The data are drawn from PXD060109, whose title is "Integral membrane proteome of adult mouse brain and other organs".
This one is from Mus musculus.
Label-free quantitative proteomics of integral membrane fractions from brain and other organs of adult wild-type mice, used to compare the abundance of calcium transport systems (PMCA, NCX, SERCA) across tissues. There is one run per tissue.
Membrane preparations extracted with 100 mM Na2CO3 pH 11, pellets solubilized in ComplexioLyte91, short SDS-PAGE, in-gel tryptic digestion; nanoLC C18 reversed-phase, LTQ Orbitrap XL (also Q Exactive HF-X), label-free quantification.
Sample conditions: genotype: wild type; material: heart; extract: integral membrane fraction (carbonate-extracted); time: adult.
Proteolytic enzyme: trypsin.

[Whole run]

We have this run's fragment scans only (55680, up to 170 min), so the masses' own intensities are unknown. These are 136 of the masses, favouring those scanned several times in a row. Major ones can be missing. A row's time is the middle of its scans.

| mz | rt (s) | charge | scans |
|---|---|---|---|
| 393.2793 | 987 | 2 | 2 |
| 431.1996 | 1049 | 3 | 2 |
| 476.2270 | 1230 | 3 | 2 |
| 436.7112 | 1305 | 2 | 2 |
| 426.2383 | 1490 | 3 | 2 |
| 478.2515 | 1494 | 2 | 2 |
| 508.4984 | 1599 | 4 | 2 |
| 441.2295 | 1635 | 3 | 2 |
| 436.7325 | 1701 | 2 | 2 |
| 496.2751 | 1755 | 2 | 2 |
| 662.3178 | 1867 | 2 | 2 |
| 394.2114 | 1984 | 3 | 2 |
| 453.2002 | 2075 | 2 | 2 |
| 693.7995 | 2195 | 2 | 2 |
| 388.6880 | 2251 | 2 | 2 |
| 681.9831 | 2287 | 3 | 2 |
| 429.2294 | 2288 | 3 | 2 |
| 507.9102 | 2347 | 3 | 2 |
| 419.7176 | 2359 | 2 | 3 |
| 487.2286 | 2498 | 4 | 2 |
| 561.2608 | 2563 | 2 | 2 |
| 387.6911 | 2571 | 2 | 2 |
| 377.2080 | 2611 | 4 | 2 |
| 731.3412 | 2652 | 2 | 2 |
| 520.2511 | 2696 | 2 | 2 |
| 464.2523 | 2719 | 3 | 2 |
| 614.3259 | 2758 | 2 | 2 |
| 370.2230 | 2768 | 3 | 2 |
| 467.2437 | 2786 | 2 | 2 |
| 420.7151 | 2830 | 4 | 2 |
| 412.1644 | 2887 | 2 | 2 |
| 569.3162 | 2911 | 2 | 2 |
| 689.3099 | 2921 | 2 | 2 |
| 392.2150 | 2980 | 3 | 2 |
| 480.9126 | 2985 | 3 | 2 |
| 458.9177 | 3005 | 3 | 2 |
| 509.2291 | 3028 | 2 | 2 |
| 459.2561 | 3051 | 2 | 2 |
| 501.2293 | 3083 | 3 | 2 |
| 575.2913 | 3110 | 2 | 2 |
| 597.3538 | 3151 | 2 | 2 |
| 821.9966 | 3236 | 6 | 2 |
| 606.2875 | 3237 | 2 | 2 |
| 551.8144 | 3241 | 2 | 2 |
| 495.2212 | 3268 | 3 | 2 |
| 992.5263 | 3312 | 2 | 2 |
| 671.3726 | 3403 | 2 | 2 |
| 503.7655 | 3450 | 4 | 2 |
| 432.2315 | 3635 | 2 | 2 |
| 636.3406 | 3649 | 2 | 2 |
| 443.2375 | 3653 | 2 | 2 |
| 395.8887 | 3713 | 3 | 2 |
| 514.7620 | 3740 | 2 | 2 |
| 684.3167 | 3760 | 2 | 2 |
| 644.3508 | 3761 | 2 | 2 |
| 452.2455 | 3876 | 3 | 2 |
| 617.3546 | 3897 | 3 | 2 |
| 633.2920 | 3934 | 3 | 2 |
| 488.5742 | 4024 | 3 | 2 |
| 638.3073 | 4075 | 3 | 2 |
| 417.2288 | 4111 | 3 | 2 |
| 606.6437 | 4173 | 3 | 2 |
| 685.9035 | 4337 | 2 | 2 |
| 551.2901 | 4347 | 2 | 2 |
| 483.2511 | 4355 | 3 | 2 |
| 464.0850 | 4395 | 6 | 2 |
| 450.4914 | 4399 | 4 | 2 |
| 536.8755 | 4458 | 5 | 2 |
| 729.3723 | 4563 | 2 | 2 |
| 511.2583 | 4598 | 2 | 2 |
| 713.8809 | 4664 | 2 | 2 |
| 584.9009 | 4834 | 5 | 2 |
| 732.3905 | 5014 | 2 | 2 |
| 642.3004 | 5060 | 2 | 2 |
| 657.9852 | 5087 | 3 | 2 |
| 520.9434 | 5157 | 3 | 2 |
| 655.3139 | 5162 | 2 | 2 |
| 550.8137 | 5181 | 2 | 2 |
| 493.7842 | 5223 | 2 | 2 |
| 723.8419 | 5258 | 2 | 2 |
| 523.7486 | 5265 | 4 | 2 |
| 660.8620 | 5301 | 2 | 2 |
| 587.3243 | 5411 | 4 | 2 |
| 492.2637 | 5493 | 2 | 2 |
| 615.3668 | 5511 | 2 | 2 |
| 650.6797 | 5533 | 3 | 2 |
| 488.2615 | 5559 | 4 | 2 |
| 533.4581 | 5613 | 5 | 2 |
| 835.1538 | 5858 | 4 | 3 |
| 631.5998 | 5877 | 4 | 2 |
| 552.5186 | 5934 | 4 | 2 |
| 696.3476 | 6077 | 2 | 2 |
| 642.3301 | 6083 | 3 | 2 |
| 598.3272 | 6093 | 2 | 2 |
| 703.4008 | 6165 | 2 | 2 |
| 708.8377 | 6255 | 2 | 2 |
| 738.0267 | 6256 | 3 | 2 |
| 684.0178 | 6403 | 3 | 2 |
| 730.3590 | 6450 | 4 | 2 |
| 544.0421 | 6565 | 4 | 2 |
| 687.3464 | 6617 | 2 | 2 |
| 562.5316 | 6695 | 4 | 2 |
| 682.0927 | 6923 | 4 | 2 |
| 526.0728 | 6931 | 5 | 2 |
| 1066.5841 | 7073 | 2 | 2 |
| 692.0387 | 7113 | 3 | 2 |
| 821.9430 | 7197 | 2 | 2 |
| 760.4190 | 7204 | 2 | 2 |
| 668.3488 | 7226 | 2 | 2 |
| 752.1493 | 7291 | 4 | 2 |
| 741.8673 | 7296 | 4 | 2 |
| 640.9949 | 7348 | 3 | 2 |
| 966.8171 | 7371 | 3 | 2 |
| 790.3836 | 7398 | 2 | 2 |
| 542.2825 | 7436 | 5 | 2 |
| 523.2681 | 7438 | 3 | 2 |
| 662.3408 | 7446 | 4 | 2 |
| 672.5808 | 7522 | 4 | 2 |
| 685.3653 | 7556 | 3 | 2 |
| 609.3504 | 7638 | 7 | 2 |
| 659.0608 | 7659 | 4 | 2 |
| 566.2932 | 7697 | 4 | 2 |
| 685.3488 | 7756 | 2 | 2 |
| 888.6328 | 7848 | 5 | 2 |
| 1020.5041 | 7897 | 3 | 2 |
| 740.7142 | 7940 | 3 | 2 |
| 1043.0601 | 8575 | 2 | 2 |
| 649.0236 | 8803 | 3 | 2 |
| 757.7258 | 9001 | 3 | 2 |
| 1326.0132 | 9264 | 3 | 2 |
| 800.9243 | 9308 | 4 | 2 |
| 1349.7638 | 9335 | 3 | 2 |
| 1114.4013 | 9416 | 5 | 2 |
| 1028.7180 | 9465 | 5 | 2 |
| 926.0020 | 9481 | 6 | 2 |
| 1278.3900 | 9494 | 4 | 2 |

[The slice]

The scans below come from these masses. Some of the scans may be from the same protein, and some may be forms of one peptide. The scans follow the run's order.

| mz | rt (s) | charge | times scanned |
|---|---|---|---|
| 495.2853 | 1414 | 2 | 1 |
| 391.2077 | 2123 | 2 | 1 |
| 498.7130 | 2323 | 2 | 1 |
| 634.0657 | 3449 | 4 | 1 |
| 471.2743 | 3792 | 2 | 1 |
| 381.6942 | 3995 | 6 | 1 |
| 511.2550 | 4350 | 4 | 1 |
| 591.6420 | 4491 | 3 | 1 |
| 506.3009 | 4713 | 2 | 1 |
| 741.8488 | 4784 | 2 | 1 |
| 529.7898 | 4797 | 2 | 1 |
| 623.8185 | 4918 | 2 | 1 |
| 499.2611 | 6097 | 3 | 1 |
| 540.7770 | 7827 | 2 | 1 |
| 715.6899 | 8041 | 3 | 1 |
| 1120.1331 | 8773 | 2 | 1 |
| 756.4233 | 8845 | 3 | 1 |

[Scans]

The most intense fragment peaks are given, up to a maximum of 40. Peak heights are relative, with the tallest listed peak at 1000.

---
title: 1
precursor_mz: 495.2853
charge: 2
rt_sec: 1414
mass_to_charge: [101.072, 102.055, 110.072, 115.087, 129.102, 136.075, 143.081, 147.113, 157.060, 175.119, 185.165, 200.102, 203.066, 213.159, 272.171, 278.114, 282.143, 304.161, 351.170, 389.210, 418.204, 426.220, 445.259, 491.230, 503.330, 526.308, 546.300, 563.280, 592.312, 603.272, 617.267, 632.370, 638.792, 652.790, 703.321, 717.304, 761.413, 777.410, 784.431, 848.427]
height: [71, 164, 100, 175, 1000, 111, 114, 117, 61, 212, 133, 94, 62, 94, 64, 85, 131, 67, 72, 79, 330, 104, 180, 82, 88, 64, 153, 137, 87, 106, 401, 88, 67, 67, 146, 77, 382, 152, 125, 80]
Explained peaks: y_1 +R 175.119, y_3 +HN 426.220, y_4 +H 563.280, y_4++ 282.143, y_6 +TL 777.410, y_6++ 389.210, b_2 +VL 213.159, a_2 185.165, imm H 110.072
Peptide candidates:
  VLTLHHNR	95%
Further peaks fit a co-eluting peptide: AAGAQIQGM[Oxidation]K/2 at m/z 495.75, with b_2 143.081, y_1 147.113, b_3 200.102, y_3 351.170, y_5 592.312, y_8 848.427

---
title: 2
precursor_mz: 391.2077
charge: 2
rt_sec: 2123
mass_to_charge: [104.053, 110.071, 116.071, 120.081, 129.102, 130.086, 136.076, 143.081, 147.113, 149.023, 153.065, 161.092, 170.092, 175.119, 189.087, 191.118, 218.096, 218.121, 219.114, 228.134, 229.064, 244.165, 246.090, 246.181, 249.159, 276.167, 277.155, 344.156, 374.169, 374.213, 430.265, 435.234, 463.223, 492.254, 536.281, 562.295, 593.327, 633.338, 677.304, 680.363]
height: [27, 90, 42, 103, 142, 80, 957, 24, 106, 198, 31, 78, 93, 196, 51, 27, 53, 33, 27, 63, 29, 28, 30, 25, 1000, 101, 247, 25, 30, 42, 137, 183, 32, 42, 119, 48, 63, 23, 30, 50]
Explained peaks: y_1 +K 147.113, y_2 +V 246.181, y_4 +PS 430.265, y_5 +Y 593.327, y_6 +S 680.363, b_2 +TS 189.087, y_1-H2O 129.102, y_1-NH3 130.086, a_2 161.092, imm Y 136.076
Peptide candidates:
  TSYPSVK	99%

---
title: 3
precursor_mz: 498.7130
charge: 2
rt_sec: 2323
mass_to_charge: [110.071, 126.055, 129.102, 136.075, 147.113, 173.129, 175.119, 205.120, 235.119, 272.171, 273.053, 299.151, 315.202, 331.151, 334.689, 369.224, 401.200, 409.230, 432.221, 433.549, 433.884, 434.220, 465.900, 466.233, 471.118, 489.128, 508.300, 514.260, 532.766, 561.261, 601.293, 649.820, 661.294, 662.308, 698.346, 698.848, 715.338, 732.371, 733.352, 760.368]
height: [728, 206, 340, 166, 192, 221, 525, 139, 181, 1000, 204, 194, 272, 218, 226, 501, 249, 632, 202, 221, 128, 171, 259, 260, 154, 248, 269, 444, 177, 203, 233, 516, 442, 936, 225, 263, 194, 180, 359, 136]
Explained peaks: y_1 +R 175.119, y_2 +P 272.171, y_3 +H 409.230, y_4 +V 508.300, b_2 +C[Pyro-carbamidomethyl]E 273.053, b_4 +DT 489.128, b_4-H2O 471.118, imm H 110.071
Peptide candidates:
  C[Pyro-carbamidomethyl]EDTVHPR	75%

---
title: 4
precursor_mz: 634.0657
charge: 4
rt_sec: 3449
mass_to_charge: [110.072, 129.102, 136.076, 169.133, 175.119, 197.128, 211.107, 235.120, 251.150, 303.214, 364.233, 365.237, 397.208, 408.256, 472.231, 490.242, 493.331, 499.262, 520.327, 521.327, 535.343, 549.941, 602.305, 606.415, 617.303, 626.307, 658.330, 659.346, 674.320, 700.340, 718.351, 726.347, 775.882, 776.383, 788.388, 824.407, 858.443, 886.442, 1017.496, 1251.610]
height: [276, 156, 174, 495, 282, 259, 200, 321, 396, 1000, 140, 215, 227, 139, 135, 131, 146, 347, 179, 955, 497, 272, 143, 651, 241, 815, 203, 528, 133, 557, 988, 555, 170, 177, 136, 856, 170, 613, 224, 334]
Explained peaks: y_1 +R 175.119, y_2 +K 303.214, y_6 659.346, y_7 +E 788.388, y_9 +TQ 1017.496, y_11 +PH 1251.610, y_11++ 626.307, y_13++ +AE 726.347, y_14++ +V 775.882, y_15++ +P 824.407, y_15+++ 549.941, b_6 617.303, b_7 +T 718.351, b_9 +PA 886.442, b_2-H2O 211.107, b_7-H2O 700.340, a_9 858.443, internal VP-CO 169.133, internal VP 197.128, internal PH 235.120, internal PVAE 397.208, internal PHGPT 490.242, imm H 110.072, y_14++ iso1 776.383
Peptide candidates:
  [Acetyl]-SVPHGPTPAPVAEPHTQEPGSDKR	90%

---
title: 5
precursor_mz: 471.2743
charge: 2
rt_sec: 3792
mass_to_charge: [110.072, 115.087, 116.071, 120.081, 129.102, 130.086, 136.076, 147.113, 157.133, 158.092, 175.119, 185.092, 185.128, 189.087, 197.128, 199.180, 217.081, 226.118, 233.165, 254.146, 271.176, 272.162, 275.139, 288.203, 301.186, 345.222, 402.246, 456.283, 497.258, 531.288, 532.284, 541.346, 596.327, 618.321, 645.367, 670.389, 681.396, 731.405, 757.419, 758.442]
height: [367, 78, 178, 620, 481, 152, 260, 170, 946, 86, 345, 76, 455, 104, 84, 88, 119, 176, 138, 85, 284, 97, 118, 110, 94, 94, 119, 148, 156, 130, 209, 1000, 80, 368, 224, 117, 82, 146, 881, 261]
Explained peaks: y_1 +R 175.119, y_3 +LG 345.222, y_5 +PV 541.346, y_5++ 271.176, y_6 +E 670.389, y_7 +S 757.419, b_2 +AL 185.128, b_3 +S 272.162, y_1-NH3 158.092, a_2 157.133, internal SE-CO 189.087, internal PV 197.128, internal SE 217.081
Peptide candidates:
  ALSEPVLGR	99%

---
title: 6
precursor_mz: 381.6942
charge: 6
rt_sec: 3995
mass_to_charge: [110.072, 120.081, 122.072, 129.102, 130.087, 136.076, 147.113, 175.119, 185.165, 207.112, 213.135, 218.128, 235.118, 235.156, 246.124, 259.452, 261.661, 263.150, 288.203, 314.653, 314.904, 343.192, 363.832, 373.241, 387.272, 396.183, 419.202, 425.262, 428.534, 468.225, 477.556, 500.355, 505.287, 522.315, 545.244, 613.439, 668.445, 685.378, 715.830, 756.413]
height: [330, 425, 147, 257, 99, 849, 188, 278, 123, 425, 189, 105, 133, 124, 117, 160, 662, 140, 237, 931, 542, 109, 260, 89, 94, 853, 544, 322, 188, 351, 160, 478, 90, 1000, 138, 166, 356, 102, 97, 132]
Explained peaks: y_1 +R 175.119, y_2 +L 288.203, y_3 +H 425.262, y_3++ 213.135, y_4 +P 522.315, y_4++ 261.661, y_5 +Y 685.378, y_5++ 343.192, y_6 +A 756.413, b_8++ 545.244, b_8+++ 363.832, b_9+++ +P 396.183, b_10+++ +P 428.534, b_11++ +F 715.830, b_11+++ 477.556, y_4-NH3 505.287, internal PH 235.118, imm H 110.072, imm F 120.081, imm Y 136.076
Peptide candidates:
  S[Formyl]RHEEHERPPFVAYPHLR	60%
  [Formyl]-SRHEEHERPPFVAYPHLR	10%
The peaks do not settle the modification site.

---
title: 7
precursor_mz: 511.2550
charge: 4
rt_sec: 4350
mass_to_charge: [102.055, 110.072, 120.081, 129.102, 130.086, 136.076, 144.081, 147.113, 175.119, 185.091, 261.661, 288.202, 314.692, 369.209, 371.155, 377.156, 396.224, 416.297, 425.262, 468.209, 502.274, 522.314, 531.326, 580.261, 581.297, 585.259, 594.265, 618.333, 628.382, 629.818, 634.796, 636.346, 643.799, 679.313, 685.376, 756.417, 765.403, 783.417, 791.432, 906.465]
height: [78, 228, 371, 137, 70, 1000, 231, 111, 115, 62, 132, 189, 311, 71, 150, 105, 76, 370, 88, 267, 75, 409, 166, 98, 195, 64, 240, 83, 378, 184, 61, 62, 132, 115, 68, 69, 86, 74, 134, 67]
Explained peaks: y_1 +R 175.119, y_2 +L 288.202, y_3 +H 425.262, y_4 +P 522.314, y_4++ 261.661, y_5 +Y 685.376, y_6 +A 756.417, b_9++ 594.265, b_10++ +V 643.799, b_11++ +A 679.313, b_9-H2O++ 585.259, b_10-H2O++ 634.796, imm E 102.055, imm H 110.072, imm F 120.081, imm Y 136.076
Peptide candidates:
  [Formyl]-HEEHERPPFVAYPHLR	30%

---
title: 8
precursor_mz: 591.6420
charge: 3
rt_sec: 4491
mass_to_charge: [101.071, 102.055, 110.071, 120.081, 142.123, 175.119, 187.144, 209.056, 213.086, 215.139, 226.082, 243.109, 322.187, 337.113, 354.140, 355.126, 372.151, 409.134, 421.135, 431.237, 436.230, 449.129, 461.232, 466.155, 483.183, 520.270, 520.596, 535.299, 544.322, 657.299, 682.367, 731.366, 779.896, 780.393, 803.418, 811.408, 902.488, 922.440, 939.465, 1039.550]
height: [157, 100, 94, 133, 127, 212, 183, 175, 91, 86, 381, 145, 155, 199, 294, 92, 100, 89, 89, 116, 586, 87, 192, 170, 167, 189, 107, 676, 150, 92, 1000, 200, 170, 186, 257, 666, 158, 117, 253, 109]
Explained peaks: y_1 +R 175.119, y_4 +AAN 431.237, y_5 +L 544.322, y_7 +C[Carbamidomethyl]V 803.418, y_8 +V 902.488, y_9 +H 1039.550, y_9++ 520.270, y_13++ 731.366, y_14++ +P 779.896, b_2 +LT 215.139, a_2 187.144, internal PGTTYH 657.299, imm H 110.071, y_14++ iso1 780.393
Peptide candidates:
  LTPGTTYHVC[Carbamidomethyl]VLAANR	99%
Further peaks fit a co-eluting peptide: ENQEFVNFR/2 at m/z 591.78, with y_2 322.187, b_3 372.151, y_3 436.230, y_4 535.299, y_5 682.367, y_6 811.408, y_7 939.465

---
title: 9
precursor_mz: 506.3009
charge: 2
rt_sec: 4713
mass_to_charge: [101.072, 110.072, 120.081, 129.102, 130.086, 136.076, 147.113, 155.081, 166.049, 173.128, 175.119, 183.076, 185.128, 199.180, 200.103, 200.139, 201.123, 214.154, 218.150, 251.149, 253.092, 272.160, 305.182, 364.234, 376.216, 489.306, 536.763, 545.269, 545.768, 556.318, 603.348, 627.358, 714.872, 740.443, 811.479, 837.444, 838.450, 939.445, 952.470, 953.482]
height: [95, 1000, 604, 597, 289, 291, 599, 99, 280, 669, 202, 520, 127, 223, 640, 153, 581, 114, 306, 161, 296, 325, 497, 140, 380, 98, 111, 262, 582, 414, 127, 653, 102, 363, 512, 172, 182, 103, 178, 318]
Explained peaks: y_1 +R 175.119, y_5 556.318, y_7 +LA 740.443, y_8 +A 811.479, b_2 +SL 201.123, b_3 +A 272.160, a_2 173.128
Peptide candidates:
  SLALAGNPLR	99%
Further peaks fit a co-eluting peptide: AQIIHDSFNLASAK/3 at m/z 505.60, with y_1 147.113, b_2 200.103, y_2 218.150, y_3 305.182, y_4 376.216, y_5 489.306, y_6 603.348, y_8 837.444, y_9 952.470

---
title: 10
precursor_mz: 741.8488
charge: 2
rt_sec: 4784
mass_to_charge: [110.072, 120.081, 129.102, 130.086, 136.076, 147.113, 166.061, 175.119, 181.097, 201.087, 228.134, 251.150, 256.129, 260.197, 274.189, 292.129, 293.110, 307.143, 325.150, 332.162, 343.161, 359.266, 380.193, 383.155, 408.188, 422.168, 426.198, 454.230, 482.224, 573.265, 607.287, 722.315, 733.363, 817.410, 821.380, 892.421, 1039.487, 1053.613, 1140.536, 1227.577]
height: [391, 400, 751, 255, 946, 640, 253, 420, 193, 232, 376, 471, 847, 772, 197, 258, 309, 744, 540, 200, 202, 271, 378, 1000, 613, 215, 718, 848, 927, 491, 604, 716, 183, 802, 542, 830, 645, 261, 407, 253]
Explained peaks: y_1 +K 147.113, y_2 +C[Carbamidomethyl] 307.143, y_3 +D 422.168, y_5 +GK 607.287, y_6 +D 722.315, y_7 +V 821.380, y_8 +A 892.421, y_9 +F 1039.487, y_10 +T 1140.536, y_11 +S 1227.577, b_2 +[Formyl]-NL 256.129, b_3 +S 343.161, y_1-H2O 129.102, y_1-NH3 130.086, b_3-H2O 325.150, b_4-H2O 426.198, b_5-H2O 573.265, a_2 228.134, imm F 120.081
Peptide candidates:
  [Formyl]-NLSTFAVDGKDC[Carbamidomethyl]K	90%

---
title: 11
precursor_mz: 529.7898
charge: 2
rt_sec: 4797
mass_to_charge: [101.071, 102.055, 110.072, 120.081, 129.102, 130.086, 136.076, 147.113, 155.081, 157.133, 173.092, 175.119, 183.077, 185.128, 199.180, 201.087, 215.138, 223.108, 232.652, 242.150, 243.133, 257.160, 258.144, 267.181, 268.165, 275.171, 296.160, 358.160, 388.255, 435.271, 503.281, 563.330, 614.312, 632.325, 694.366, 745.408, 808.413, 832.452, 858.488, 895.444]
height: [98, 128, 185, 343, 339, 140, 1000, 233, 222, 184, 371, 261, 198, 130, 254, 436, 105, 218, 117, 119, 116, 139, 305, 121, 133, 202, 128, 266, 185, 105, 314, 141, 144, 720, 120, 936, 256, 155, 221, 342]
Explained peaks: y_1 +K 147.113, y_2 +Q 275.171, y_3 +L 388.255, y_4 +D 503.281, y_5 +E 632.325, y_6 +L 745.408, y_7 +I 858.488, b_2 +EA 201.087, y_1-H2O 129.102, y_1-NH3 130.086, y_2-H2O 257.160, y_2-NH3 258.144, y_5-H2O 614.312, b_2-H2O 183.077, b_3-H2O 296.160, b_8-NH3 895.444, a_1 102.055, a_2 173.092, internal AI-CO 157.133, internal AI 185.128, internal LE-CO 215.138, internal LQ 242.150, internal LE 243.133, internal LED 358.160, imm Q 101.071
Peptide candidates:
  EAILEDLQK	99%

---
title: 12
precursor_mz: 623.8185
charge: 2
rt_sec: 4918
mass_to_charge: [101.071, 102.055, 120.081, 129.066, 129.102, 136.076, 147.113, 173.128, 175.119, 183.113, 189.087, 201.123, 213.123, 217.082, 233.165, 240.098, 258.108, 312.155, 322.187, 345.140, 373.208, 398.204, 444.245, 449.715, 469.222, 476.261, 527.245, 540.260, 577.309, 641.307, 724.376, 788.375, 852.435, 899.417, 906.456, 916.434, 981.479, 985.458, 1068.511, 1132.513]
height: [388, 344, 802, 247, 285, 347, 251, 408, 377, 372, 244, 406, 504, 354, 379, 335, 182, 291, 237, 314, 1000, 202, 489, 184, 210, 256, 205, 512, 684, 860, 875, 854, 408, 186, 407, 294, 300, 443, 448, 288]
Explained peaks: y_1 +K 147.113, y_3 +PE 373.208, y_4 +A 444.245, y_8 906.456, b_2 +[Formyl]-LA 213.123, b_4 +QG 398.204, b_5 +E 527.245, y_1-H2O 129.102, imm Q 101.071, imm E 102.055, imm Y 136.076
Peptide candidates:
  [Formyl]-LAQGEYIAPEK	85%

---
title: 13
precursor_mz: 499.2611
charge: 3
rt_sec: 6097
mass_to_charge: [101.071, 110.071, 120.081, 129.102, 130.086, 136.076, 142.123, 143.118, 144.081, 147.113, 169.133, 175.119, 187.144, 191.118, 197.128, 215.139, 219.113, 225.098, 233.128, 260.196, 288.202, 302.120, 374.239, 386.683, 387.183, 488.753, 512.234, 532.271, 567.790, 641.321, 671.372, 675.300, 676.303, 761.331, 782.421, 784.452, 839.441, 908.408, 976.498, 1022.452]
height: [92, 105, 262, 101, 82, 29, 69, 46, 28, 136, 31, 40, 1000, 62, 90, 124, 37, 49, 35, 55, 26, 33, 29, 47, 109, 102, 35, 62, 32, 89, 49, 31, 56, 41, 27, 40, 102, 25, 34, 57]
Explained peaks: y_1 +K 147.113, y_2 +I 260.196, y_3 +N 374.239, y_6 +NFF 782.421, y_7 +G 839.441, y_8 +H 976.498, y_8++ 488.753, y_9++ +S 532.271, y_10++ +A 567.790, y_11++ +F 641.321, b_2 +TI 215.139, y_1-H2O 129.102, y_1-NH3 130.086, b_2-H2O 197.128, a_2 187.144, internal FA-CO 191.118, internal FA 219.113, internal SH 225.098, imm H 110.071, imm F 120.081
Peptide candidates:
  TIFASHGNFFNIK	99%

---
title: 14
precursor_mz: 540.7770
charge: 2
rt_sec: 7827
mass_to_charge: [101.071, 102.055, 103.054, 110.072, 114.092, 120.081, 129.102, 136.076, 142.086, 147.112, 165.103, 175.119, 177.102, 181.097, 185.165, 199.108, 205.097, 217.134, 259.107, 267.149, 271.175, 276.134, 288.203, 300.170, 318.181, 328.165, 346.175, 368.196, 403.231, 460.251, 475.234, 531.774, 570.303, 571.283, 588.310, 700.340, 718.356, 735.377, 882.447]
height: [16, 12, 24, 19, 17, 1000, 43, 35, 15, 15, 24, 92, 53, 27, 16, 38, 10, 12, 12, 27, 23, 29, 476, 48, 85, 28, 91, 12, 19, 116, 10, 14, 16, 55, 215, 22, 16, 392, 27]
Explained peaks: y_1 +R 175.119, y_2 +I 288.203, y_3 +D 403.231, y_4 +G 460.251, y_5 +Q 588.310, y_6 +F 735.377, y_6++ 368.196, y_7 +F 882.447, b_1 +[Formyl]-I 142.086, b_2 +G 199.108, b_3 +F 346.175, y_2-NH3 271.175, y_5-H2O 570.303, y_5-NH3 571.283, y_6-NH3 718.356, b_2-H2O 181.097, b_3-H2O 328.165, b_4-H2O 475.234, a_1 114.092, a_3 318.181, parent-H2O++ 531.774, internal GF-CO 177.102, internal GF 205.097, internal FQ 276.134, imm Q 101.071, imm F 120.081
Peptide candidates:
  [Formyl]-IGFFQGDIR	90%

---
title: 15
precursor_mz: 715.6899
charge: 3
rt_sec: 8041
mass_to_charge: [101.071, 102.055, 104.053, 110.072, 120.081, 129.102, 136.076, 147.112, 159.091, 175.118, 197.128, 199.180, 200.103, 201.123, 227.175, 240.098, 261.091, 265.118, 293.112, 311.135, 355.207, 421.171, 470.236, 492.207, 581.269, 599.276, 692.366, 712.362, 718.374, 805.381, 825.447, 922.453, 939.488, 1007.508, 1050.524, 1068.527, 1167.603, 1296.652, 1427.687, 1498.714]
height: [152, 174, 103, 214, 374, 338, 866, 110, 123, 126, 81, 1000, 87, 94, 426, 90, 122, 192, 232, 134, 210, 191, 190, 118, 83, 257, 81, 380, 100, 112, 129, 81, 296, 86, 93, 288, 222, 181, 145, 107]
Explained peaks: y_1 +K 147.112, y_3 +HA 355.207, y_4 +D 470.236, y_5 +E 599.276, y_6 +L 712.362, y_7 +L 825.447, y_8 +N 939.488, y_9 +E 1068.527, y_10 +V 1167.603, y_11 +E 1296.652, y_12 +M 1427.687, y_13 +A 1498.714, b_2 +LL 227.175, b_6 718.374, y_1-H2O 129.102, y_2-NH3 201.123, y_5-H2O 581.269, y_8-NH3 922.453, y_9-H2O 1050.524, y_14-NH3++ 805.381, a_2 199.180, internal QA 200.103, internal ME 261.091, internal YE-CO 265.118, internal YE 293.112, internal YEQ 421.171, internal YEQA 492.207, imm Q 101.071, imm E 102.055, imm M 104.053, imm H 110.072, imm Y 136.076
Peptide candidates:
  LLYEQAMEVENLLEDHAK	99%

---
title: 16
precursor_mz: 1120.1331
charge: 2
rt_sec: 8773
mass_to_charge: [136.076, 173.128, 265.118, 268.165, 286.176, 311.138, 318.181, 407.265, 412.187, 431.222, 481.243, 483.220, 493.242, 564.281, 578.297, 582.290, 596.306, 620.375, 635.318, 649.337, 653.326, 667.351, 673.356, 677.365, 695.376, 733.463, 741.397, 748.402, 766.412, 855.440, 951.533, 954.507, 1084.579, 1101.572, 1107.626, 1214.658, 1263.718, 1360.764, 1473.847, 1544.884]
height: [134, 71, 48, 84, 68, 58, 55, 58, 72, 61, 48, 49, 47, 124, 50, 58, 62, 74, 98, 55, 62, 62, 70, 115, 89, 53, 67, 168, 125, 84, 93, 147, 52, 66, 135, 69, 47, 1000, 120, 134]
Explained peaks: y_3 +FLK 407.265, y_5 +NV 620.375, y_6 +L 733.463, y_8 +SM 951.533, y_10 +GV 1107.626, y_12 +GV 1263.718, y_13 +P 1360.764, y_14 +L 1473.847, y_15 +A 1544.884, b_3 +ALT 286.176, b_5 +YF 596.306, b_6 +V 695.376, b_7 +A 766.412, b_3-H2O 268.165, b_5-H2O 578.297, b_6-H2O 677.365, b_7-H2O 748.402, internal TY 265.118, internal YF 311.138, internal FVA 318.181, internal TYF 412.187, internal YFVA 481.243, imm Y 136.076
Peptide candidates:
  ALTYFVALPGVGVSMLNVFLK	99%

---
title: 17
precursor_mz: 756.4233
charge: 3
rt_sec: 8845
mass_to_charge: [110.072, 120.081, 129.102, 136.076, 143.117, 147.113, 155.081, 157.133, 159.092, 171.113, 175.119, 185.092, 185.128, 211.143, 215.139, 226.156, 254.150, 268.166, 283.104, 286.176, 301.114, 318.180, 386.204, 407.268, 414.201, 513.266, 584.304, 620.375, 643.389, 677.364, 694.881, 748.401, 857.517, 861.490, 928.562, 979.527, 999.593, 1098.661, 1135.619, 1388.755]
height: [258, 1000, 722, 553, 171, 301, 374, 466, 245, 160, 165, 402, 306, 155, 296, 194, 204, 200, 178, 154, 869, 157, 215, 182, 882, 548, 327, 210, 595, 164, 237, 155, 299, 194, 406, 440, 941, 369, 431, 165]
Explained peaks: y_1 +K 147.113, y_3 +FL 407.268, y_5 +NV 620.375, y_8 +S[Formyl]ML 979.527, y_10 +GV 1135.619, y_13 +PGV 1388.755, y_13++ 694.881, b_2 +AL 185.128, b_3 +T 286.176, y_1-H2O 129.102, b_3-H2O 268.166, b_6-H2O 677.364, b_7-H2O 748.401, b_8-H2O 861.490, a_2 157.133, internal PGV 254.150, internal FVA 318.180, imm F 120.081, imm Y 136.076
Peptide candidates:
  ALTYFVALPGVGVS[Formyl]MLNVFLK	35%

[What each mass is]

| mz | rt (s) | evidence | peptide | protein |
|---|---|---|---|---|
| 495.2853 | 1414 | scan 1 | VLTLHHNR | Lrrn4 |
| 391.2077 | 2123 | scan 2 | TSYPSVK | Entpd1 |
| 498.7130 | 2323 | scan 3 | C[Pyro-carbamidomethyl]EDTVHPR (uncertain) | Mfsd2b, if the peptide is right |
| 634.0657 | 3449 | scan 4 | [Acetyl]-SVPHGPTPAPVAEPHTQEPGSDKR | Mfsd2b |
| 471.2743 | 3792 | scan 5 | ALSEPVLGR | Lrrn4 |
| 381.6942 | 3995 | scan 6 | S[Formyl]RHEEHERPPFVAYPHLR (uncertain) | Cox6a1, if the peptide is right |
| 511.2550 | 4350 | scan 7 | [Formyl]-HEEHERPPFVAYPHLR (only a guess) | Cox6a1, if the peptide is right |
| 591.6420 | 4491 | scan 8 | LTPGTTYHVC[Carbamidomethyl]VLAANR | Lrrn4 |
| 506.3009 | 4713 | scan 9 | SLALAGNPLR | Lrrn4 |
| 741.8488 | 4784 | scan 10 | [Formyl]-NLSTFAVDGKDC[Carbamidomethyl]K | Gatd3 |
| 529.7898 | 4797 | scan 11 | EAILEDLQK | Acsl5 |
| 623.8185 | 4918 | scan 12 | [Formyl]-LAQGEYIAPEK | Acsl5 (or a close relative) |
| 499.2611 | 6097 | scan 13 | TIFASHGNFFNIK | Fitm1 |
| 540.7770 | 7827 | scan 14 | [Formyl]-IGFFQGDIR | Acsl5 (or a close relative) |
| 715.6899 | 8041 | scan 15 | LLYEQAMEVENLLEDHAK | Ermap |
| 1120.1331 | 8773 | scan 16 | ALTYFVALPGVGVSMLNVFLK | Cox6a1 |
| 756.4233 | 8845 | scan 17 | ALTYFVALPGVGVS[Formyl]MLNVFLK (only a guess) | Cox6a1, if the peptide is right |

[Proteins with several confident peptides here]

- Scans 1, 5, 8 and 9: 4 peptides of Leucine-rich repeat neuronal protein 4 (Lrrn4, P59383). These scans cover residues 96-104, 110-117, 157-166 and 637-652 of its 733 residues.
- Scans 11, 12 and 14: 3 peptides of Long-chain-fatty-acid--CoA ligase 5 (Acsl5, Q8JZR0). These scans cover residues 326-334, 547-557 and 617-625 of its 683 residues. 2 of the peptides could also come from a close relative.